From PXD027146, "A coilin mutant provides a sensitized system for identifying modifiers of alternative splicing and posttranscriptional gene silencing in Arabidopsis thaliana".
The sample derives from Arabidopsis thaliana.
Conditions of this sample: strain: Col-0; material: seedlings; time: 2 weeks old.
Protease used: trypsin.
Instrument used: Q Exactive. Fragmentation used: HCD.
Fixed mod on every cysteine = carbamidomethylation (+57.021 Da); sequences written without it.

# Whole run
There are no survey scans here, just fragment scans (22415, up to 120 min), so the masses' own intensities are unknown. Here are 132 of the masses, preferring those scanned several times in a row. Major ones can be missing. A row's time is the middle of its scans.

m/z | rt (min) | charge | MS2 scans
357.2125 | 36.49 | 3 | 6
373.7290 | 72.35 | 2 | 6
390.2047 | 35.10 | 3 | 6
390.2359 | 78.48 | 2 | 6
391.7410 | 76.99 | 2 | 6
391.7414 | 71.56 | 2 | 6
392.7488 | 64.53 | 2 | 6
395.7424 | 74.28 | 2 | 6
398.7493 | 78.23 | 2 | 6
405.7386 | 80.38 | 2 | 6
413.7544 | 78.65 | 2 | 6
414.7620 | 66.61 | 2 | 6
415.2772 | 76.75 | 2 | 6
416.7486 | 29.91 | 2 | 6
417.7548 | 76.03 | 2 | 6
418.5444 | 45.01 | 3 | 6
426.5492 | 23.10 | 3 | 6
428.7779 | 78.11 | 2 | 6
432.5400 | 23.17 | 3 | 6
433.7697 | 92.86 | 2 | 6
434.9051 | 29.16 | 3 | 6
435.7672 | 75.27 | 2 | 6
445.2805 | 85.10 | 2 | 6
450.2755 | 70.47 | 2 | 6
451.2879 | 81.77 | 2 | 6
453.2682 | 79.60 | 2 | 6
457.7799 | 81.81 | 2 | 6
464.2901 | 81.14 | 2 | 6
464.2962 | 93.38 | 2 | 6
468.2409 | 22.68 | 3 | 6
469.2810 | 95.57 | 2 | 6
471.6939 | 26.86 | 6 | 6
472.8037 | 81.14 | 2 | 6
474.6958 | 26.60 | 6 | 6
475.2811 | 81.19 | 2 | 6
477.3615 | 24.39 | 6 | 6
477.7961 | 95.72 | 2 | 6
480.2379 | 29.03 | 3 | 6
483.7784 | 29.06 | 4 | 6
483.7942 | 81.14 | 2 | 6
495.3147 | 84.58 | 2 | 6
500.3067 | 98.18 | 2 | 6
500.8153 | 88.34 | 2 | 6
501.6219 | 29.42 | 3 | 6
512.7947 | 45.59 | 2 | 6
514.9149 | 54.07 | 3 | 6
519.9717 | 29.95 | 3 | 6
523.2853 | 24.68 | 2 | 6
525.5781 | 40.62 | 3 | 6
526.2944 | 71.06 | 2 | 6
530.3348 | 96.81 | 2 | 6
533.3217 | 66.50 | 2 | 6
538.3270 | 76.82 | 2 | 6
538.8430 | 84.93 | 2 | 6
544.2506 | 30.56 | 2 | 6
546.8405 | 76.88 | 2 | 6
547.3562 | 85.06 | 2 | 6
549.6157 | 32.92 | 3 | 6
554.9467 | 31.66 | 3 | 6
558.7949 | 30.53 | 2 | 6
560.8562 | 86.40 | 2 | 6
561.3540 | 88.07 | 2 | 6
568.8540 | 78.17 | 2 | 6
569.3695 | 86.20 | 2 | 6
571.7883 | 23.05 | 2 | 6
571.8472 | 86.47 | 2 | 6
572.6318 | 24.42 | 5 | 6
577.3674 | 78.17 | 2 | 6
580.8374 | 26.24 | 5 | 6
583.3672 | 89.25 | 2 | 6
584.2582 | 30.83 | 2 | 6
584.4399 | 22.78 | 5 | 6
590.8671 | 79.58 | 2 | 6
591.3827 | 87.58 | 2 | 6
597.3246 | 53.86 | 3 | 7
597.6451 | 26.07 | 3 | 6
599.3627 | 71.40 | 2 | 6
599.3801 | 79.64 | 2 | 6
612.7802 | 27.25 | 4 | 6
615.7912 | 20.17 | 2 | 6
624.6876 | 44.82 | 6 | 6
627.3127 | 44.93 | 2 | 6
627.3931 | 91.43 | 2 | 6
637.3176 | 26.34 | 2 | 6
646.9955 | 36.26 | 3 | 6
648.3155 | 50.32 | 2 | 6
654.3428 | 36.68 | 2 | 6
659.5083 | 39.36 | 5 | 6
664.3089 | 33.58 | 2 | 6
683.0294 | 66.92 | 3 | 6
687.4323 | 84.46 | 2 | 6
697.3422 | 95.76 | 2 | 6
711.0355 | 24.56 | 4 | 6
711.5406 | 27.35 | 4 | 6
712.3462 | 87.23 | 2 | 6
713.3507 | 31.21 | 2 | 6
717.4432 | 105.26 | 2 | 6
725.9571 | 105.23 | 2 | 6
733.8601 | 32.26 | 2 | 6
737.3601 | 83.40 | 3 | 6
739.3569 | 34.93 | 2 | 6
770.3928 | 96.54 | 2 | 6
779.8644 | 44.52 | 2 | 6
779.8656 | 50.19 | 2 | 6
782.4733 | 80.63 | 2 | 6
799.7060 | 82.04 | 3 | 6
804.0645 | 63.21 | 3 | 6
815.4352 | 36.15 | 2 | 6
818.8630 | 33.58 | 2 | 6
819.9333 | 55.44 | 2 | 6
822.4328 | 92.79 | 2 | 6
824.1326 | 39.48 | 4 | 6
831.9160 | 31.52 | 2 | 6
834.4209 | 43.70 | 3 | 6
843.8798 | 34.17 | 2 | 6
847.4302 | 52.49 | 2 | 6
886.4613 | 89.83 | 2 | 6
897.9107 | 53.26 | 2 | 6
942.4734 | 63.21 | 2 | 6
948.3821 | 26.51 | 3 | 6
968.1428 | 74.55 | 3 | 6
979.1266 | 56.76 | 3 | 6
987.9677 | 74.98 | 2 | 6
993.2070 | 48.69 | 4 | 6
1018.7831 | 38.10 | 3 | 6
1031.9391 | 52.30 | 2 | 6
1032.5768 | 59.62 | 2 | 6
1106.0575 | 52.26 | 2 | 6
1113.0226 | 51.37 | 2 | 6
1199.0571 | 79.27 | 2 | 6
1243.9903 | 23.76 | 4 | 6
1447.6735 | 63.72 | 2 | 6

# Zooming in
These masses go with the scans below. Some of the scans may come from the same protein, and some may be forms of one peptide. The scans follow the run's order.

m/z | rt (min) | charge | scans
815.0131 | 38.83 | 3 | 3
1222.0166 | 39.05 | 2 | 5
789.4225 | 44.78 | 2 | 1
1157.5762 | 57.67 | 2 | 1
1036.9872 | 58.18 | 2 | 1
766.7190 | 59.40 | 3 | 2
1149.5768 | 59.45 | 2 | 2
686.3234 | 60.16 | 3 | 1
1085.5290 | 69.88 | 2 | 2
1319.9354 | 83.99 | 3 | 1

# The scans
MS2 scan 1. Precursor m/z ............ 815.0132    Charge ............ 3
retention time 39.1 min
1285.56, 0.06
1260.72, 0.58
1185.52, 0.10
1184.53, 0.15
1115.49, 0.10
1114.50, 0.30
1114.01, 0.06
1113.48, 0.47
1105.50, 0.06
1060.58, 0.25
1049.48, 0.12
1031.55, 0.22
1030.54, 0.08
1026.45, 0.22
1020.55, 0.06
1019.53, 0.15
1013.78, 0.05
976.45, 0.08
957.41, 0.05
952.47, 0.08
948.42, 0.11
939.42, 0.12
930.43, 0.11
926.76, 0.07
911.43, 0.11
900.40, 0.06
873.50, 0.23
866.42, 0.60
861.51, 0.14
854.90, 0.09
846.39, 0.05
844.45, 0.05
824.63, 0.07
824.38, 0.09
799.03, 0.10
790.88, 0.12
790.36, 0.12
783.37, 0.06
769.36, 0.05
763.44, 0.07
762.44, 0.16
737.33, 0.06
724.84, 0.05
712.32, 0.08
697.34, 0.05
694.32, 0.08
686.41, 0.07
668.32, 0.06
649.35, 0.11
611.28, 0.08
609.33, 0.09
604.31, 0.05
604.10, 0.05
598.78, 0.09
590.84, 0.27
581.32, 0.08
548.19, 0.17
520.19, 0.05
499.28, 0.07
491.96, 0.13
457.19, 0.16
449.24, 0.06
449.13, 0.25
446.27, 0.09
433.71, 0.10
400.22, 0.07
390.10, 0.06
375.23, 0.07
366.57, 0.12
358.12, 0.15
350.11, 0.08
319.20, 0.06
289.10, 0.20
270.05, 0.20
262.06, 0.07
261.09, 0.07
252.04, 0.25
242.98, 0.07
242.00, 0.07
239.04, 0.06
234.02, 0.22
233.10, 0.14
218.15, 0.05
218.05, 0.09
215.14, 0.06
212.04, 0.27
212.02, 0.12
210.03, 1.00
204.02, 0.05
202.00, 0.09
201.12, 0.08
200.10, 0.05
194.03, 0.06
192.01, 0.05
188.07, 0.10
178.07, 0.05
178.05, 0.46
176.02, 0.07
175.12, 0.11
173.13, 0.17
Proposed sequence: CQCVPPGTSGNTASCPCYASIR
Certainty: secure, 99%
Peak assignments: 175.12 is y1 | 289.10 is b2 | 375.23 is y3 | 433.71 is y7 2+ | 446.27 is y4 | 449.13 is b3 | 548.19 is b4 | 609.33 is y5 | 769.36 is y6 | 866.42 is y7 | 939.42 is y18-H2O 2+ | 948.42 is y18 2+ | 1026.45 is y8 | 1113.48 is y9 | 1184.53 is y10 | 1285.56 is y11

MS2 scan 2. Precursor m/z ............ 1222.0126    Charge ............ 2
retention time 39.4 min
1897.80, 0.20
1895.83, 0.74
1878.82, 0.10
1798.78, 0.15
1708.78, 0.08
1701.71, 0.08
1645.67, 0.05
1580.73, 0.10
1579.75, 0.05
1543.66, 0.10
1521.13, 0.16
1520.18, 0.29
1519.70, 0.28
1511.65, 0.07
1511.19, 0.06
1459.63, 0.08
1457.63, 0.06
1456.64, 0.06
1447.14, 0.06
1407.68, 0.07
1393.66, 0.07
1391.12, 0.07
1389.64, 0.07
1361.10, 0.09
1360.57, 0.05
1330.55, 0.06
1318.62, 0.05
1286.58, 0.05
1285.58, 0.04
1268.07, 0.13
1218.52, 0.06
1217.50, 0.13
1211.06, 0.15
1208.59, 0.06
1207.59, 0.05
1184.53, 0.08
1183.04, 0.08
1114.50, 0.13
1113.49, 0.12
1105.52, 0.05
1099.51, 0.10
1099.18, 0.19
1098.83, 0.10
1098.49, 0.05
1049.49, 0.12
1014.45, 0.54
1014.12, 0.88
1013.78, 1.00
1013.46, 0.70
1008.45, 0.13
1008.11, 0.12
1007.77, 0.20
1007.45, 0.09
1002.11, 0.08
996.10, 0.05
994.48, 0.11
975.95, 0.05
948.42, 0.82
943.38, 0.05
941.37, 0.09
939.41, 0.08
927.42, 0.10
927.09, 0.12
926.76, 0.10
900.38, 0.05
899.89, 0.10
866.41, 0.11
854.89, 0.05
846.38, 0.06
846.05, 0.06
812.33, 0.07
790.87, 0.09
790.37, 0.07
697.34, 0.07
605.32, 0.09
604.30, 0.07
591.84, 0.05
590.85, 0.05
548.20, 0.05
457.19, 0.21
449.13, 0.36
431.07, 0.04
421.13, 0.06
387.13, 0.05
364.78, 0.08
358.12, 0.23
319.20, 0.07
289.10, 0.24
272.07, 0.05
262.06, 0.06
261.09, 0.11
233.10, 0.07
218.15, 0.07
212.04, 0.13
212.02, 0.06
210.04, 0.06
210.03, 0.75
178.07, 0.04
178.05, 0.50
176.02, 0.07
The same neutral mass as scan 1, at another charge and at about the same time. Shared peaks include that scan's b2, b3, b4, y7, y9, y10, y11 and y18 2+.
Proposed sequence: CQCVPPGTSGNTASCPCYASIR
Certainty: secure, 99%
Peak assignments: 272.07 is b2-NH3 | 289.10 is b2 | 421.13 is a3 | 449.13 is b3 | 548.20 is b4 | 866.41 is y7 | 899.89 is y17 2+ | 900.38 is b8 | 939.41 is y18-H2O 2+ | 948.42 is y18 2+ | 1008.45 is y8-H2O | 1113.49 is y9 | 1114.50 is y9 M+1 | 1184.53 is y10 | 1285.58 is y11 | 1286.58 is y11 M+1 | 1330.55 is b13 | 1456.64 is y13 | 1457.63 is y13 M+1 | 1543.66 is y14 | 1701.71 is y16 | 1798.78 is y17 | 1878.82 is y18-NH3 | 1895.83 is y18

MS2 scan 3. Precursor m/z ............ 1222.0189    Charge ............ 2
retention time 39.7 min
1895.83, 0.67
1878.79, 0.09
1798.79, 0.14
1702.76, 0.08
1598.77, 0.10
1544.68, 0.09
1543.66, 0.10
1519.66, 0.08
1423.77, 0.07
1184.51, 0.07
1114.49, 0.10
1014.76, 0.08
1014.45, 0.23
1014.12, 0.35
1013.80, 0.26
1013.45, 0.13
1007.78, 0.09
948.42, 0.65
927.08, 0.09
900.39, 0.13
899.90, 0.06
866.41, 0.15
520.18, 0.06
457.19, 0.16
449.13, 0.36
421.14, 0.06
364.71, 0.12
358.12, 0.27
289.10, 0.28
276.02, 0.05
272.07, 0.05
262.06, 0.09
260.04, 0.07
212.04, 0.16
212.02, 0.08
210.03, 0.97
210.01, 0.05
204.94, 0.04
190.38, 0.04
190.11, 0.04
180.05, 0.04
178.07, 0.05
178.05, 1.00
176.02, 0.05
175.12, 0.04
Same neutral mass as scan 1, at another charge. Recurring here: that scan's b2, b3, y1, y7, y10 and y18 2+.
Proposed sequence: CQCVPPGTSGNTASCPCYASIR
Certainty: probable, 90%
Peak assignments: 175.12 is y1 | 272.07 is b2-NH3 | 289.10 is b2 | 421.14 is a3 | 449.13 is b3 | 866.41 is y7 | 899.90 is y17 2+ | 948.42 is y18 2+ | 1184.51 is y10 | 1543.66 is y14 | 1798.79 is y17 | 1878.79 is y18-NH3 | 1895.83 is y18

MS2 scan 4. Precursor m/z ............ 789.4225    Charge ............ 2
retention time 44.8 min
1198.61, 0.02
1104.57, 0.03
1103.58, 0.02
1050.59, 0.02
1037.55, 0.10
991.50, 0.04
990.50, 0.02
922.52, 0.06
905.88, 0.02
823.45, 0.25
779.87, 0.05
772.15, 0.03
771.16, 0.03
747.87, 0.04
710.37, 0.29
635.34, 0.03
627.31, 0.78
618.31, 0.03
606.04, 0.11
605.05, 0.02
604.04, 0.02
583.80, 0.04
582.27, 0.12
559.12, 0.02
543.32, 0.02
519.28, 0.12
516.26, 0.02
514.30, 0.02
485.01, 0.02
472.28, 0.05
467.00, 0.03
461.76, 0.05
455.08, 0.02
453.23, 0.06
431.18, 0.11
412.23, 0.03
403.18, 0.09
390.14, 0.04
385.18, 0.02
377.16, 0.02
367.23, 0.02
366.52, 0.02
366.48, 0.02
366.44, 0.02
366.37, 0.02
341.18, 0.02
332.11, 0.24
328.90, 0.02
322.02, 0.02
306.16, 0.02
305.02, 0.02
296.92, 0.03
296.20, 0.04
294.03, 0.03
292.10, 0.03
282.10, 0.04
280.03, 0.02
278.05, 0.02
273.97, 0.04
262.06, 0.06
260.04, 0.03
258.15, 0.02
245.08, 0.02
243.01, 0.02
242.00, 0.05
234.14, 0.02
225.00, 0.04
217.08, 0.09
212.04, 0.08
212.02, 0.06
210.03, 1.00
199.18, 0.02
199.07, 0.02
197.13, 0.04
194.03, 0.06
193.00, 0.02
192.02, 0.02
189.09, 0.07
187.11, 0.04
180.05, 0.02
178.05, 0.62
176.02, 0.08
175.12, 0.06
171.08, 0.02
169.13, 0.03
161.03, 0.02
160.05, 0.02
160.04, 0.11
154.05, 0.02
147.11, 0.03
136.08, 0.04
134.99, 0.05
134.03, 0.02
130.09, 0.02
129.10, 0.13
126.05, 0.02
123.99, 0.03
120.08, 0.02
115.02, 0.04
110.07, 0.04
Proposed sequence: unassigned

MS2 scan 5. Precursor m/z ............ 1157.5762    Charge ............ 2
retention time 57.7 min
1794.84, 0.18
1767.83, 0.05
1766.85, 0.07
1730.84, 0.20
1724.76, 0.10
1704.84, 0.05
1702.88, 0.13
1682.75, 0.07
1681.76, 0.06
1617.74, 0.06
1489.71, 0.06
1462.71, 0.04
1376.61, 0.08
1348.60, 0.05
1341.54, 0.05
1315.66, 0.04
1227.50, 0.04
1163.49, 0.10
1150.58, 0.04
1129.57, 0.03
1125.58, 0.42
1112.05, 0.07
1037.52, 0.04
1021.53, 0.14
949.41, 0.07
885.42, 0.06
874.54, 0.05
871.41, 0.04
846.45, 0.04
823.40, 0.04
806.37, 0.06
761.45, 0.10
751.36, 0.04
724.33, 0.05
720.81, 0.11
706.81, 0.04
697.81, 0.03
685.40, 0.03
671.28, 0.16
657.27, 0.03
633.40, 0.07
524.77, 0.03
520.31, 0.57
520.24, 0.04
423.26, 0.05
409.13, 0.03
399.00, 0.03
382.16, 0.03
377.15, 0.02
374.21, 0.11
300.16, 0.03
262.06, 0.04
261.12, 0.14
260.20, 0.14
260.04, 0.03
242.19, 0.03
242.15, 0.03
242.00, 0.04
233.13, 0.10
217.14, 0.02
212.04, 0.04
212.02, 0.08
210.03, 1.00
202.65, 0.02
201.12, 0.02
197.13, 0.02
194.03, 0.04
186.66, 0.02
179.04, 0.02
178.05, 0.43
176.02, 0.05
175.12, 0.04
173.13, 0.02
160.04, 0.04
Proposed sequence: M[Oxidation]TEVNRSDYDNVIGALPYLK
Certainty: probable, 90%
Peak assignments: 242.15 is int IGA | 242.19 is y2-H2O | 260.20 is y2 | 374.21 is int LPY | 423.26 is y3 | 520.31 is y4 | 633.40 is y5 | 671.28 is b11 2+ | 720.81 is b12 2+ | 761.45 is y7 | 874.54 is y8 | 949.41 is b8 | 1125.58 is prec-CH4SO 2+ | 1163.49 is b10-CH4SO | 1227.50 is b10 | 1341.54 is b11 | 1376.61 is b12-CH4SO | 1681.76 is b15 | 1730.84 is b16-CH4SO | 1766.85 is a16 | 1794.84 is b16

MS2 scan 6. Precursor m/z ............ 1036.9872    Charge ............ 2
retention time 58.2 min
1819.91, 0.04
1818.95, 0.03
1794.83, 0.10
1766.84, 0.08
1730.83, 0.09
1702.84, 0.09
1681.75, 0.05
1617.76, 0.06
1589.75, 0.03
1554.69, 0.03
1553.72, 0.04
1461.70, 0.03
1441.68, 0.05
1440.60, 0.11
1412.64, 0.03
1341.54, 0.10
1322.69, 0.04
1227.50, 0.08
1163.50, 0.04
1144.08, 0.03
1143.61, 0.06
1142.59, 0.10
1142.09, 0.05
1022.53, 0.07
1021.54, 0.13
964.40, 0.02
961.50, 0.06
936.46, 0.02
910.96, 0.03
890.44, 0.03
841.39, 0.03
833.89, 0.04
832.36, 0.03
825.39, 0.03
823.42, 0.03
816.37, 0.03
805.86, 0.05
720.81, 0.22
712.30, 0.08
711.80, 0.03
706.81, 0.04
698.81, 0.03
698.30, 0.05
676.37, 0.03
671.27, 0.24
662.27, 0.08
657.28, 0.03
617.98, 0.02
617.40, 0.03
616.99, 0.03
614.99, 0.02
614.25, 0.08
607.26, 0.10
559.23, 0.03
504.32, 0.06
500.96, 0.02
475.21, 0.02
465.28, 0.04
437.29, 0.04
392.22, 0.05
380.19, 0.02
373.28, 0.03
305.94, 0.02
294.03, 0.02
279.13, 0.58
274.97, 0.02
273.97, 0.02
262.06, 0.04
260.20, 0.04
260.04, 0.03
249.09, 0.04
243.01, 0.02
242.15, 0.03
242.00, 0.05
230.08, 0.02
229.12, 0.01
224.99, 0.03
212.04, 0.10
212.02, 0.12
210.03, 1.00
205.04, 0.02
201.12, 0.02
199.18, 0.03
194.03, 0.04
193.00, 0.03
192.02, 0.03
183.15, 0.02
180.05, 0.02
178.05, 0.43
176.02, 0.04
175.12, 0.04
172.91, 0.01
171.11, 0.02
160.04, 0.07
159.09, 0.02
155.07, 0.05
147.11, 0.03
Against scan 5, this peptide measures about 241.18 Da lighter. Recurring here: scan 5's b10, b11, b11 2+, b12 2+, b15 and b16. Shifted by that mass: scan 5's y4 to 279.13 (y2 here), y5 to 392.22 (y3 here).
Proposed sequence: M[Oxidation]TEVNRSDYDNVIGALPY
Certainty: secure, 98%
Peak assignments: 242.15 is int IGA | 249.09 is b2 | 279.13 is y2 | 392.22 is y3 | 614.25 is b10 2+ | 662.27 is b11-H2O 2+ | 671.27 is b11 2+ | 711.80 is b12-H2O 2+ | 712.30 is b12-NH3 2+ | 720.81 is b12 2+ | 805.86 is b14 2+ | 816.37 is b7-H2O | 832.36 is b15-H2O 2+ | 841.39 is b15 2+ | 961.50 is y9 | 1163.50 is b10-CH4SO | 1227.50 is b10 | 1341.54 is b11 | 1440.60 is b12 | 1553.72 is b13 | 1617.76 is b15-CH4SO | 1681.75 is b15 | 1730.83 is b16-CH4SO | 1766.84 is a16 | 1794.83 is b16

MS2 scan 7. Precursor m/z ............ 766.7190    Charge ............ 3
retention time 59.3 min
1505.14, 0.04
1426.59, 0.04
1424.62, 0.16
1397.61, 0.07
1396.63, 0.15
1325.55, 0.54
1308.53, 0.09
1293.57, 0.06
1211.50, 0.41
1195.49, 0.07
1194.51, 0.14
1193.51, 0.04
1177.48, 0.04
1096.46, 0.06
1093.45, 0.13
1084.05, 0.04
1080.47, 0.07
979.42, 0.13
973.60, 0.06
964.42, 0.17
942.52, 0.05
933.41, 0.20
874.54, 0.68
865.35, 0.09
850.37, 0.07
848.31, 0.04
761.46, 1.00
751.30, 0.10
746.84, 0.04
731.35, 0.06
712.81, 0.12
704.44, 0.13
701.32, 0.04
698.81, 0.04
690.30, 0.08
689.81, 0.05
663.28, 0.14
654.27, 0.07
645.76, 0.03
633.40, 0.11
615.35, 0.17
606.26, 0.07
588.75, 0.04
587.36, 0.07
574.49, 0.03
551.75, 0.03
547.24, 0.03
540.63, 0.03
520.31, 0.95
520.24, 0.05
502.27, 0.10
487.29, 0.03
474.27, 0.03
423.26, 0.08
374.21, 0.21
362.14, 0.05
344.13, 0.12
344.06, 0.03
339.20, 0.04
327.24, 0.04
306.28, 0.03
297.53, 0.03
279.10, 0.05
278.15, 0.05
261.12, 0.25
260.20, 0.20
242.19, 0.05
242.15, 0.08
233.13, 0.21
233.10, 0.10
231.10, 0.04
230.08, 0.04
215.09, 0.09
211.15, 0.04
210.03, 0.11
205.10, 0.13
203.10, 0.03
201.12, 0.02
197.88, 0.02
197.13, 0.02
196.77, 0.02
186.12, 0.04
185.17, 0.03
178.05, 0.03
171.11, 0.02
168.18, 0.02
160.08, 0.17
Compared with scan 5, this peptide measures about 16.00 Da lighter. The peaks in common include that scan's y2, y3, y4, y5, y7 and y8. Moved by the same mass, divided by the ion's charge: that scan's b8 to 933.41, b10 to 1211.50, b11 to 1325.55, b11 2+ to 663.28, b12 2+ to 712.81.
Proposed sequence: MTEVNRSDYDNVIGALPYLK
Certainty: secure, 99%
Peak assignments: 171.11 is int IG | 203.10 is int TE-CO | 205.10 is a2 | 211.15 is int LP | 215.09 is b2-H2O | 230.08 is int DN | 231.10 is int TE | 233.10 is b2 | 233.13 is int PY-CO | 242.15 is int IGA | 242.19 is y2-H2O | 260.20 is y2 | 261.12 is int PY | 279.10 is int DY | 339.20 is int GALP | 344.13 is b3-H2O | 362.14 is b3 | 374.21 is int LPY | 423.26 is y3 | 487.29 is int LPYL | 520.31 is y4 | 606.26 is b10 2+ | 633.40 is y5 | 654.27 is b11-H2O 2+ | 663.28 is b11 2+ | 704.44 is y6 | 712.81 is b12 2+ | 731.35 is b6 | 761.46 is y7 | 874.54 is y8 | 933.41 is b8 | 973.60 is y9 | 1084.05 is y19 2+ | 1096.46 is b9 | 1193.51 is b10-H2O | 1211.50 is b10 | 1308.53 is b11-NH3 | 1325.55 is b11 | 1424.62 is b12

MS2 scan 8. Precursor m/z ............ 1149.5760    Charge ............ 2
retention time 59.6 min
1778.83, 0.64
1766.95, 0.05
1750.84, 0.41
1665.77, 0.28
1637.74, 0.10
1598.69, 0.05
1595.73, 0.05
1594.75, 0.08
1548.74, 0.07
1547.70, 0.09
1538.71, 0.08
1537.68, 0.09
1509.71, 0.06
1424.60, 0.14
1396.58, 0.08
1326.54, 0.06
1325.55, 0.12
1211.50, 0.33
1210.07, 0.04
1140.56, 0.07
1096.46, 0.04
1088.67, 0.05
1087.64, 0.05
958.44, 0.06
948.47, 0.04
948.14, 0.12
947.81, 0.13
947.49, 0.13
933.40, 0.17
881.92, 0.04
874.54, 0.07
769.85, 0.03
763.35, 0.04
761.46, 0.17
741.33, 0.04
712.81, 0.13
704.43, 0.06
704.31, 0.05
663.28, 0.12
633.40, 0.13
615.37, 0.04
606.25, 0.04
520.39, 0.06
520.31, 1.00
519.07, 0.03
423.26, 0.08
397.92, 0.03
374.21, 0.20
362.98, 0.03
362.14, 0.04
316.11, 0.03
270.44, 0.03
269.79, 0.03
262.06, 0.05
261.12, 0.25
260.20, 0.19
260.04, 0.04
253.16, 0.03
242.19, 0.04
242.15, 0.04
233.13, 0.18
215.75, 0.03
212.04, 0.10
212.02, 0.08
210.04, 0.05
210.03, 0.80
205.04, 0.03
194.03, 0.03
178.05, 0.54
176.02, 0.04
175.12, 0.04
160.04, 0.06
Same neutral mass as scan 7, in a different charge state and at about the same time. The peaks in common include scan 7's b12 2+, y2, y3, y4, y5, y6, y7 and y8.
Proposed sequence: MTEVNRSDYDNVIGALPYLK
Certainty: secure, 99%
Peak assignments: 233.13 is int PY-CO | 242.15 is int IGA | 242.19 is y2-H2O | 260.20 is y2 | 261.12 is int PY | 362.14 is b3 | 374.21 is int LPY | 423.26 is y3 | 520.31 is y4 | 606.25 is b10 2+ | 633.40 is y5 | 663.28 is b11 2+ | 704.31 is b12-NH3 2+ | 704.43 is y6 | 712.81 is b12 2+ | 761.46 is y7 | 874.54 is y8 | 933.40 is b8 | 1087.64 is y10 | 1096.46 is b9 | 1140.56 is prec-H2O 2+ | 1211.50 is b10 | 1325.55 is b11 | 1424.60 is b12 | 1537.68 is b13 | 1665.77 is b15 | 1750.84 is a16 | 1778.83 is b16

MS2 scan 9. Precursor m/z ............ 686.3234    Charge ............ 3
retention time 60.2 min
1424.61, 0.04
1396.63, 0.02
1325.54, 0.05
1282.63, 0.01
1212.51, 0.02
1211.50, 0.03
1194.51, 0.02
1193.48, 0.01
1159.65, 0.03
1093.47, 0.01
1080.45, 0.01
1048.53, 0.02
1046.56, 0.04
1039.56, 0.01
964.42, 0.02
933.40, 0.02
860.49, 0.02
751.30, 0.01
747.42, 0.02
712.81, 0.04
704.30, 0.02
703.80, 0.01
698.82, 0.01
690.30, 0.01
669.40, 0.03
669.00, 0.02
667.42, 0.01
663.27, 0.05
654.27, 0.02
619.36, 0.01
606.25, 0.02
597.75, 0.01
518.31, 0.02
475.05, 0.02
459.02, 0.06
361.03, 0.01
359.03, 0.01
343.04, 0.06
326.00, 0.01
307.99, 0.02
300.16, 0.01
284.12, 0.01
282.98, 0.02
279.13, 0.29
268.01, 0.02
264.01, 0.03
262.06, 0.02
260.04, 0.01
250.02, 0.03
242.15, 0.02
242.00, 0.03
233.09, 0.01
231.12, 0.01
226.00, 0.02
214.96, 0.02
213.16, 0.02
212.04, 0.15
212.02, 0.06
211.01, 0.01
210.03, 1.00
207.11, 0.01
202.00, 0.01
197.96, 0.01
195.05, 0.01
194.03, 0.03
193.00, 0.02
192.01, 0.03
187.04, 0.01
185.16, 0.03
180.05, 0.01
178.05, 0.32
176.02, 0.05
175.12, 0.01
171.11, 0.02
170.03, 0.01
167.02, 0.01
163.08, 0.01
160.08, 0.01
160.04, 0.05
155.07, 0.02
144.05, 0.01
Against scan 6, this peptide measures about 16.01 Da lighter. The peaks in common include scan 6's y2. Shifted by that mass, divided by the ion's charge: that scan's b10 to 1211.50, b10 2+ to 606.25, b11 to 1325.54, b11 2+ to 663.27, b12 to 1424.61.
Proposed sequence: MTEVNRSDYDNVIGALPY
Certainty: favoured, 75%
Peak assignments: 233.09 is b2 | 279.13 is y2 | 606.25 is b10 2+ | 654.27 is b11-H2O 2+ | 663.27 is b11 2+ | 703.80 is b12-H2O 2+ | 704.30 is b12-NH3 2+ | 712.81 is b12 2+ | 933.40 is b8 | 1193.48 is b10-H2O | 1211.50 is b10 | 1325.54 is b11 | 1424.61 is b12

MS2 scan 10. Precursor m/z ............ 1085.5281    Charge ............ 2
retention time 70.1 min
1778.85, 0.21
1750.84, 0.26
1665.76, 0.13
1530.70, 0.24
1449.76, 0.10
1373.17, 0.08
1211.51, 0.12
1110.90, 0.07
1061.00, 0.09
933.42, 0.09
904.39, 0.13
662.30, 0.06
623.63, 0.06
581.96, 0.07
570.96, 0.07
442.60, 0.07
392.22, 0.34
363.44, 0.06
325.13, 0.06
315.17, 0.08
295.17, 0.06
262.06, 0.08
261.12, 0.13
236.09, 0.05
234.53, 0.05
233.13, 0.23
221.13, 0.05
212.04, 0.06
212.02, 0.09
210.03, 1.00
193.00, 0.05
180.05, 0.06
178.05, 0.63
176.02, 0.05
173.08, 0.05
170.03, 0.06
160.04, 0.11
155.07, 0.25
Compared with scan 7, this peptide measures about 128.09 Da lighter. Shared peaks include that scan's b8 and b10. Shifted by that mass: that scan's y3 to 295.17 (y2 here), y4 to 392.22 (y3 here).
Proposed sequence: MTEVNRSDYDNVIGALPYL
Certainty: probable, 90%
Peak assignments: 295.17 is y2 | 392.22 is y3 | 933.42 is b8 | 1211.51 is b10 | 1665.76 is b15 | 1778.85 is b16

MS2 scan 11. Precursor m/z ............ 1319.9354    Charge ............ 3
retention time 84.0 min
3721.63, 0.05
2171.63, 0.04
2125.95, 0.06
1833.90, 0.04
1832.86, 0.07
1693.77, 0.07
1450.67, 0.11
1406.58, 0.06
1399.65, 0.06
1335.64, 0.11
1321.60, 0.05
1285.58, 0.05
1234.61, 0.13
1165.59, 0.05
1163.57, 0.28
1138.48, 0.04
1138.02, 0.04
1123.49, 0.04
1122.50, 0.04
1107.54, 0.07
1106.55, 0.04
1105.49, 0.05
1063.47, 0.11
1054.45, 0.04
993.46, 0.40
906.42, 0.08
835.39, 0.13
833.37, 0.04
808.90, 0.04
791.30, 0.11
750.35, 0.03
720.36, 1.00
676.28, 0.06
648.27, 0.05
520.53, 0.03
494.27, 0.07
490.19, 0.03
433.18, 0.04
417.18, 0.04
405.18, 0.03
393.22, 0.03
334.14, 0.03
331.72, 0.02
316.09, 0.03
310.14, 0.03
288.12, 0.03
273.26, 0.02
Proposed sequence: YLGPFSGESPSYLTGEFPGDYGWDTAGLSADPETFAR
Certainty: probable, 90%
Peak assignments: 288.12 is int TGE | 334.14 is int GEF | 393.22 is y3 | 417.18 is int FPGD | 490.19 is int PGDYG | 494.27 is y4 | 676.28 is int PGDYGW | 720.36 is y6 | 835.39 is y7 | 906.42 is y8 | 993.46 is y9 | 1063.47 is y20 2+ | 1106.55 is y10 | 1122.50 is b11 | 1163.57 is y11 | 1234.61 is y12 | 1285.58 is b12 | 1335.64 is y13 | 1450.67 is y14 | 1693.77 is y16 | 1832.86 is b17 | 2125.95 is y20

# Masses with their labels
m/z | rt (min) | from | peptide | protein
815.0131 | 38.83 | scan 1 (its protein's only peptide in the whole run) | CQCVPPGTSGNTASCPCYASIR | GASA9 (rests on one peptide)
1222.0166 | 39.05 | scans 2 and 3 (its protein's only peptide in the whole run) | CQCVPPGTSGNTASCPCYASIR | GASA9 (rests on one peptide)
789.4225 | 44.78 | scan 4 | unassigned | -
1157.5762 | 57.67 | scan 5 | M[Oxidation]TEVNRSDYDNVIGALPYLK | RPL35
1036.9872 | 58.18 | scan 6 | M[Oxidation]TEVNRSDYDNVIGALPY | RPL35
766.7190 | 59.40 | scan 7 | MTEVNRSDYDNVIGALPYLK | RPL35
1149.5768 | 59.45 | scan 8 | MTEVNRSDYDNVIGALPYLK | RPL35
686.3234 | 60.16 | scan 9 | MTEVNRSDYDNVIGALPY (uncertain) | RPL35, if the peptide is right
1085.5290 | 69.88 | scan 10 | MTEVNRSDYDNVIGALPYL | RPL35
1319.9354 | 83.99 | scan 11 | YLGPFSGESPSYLTGEFPGDYGWDTAGLSADPETFAR | LHCB1.1 (or a close relative)

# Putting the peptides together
- Scans 5, 6, 7, 8 and 10: 3 peptides of Large ribosomal subunit protein bL35c (RPL35, Q8VZ55). These scans cover residues 120-139 of its 145 residues. Scan 9 may belong here too.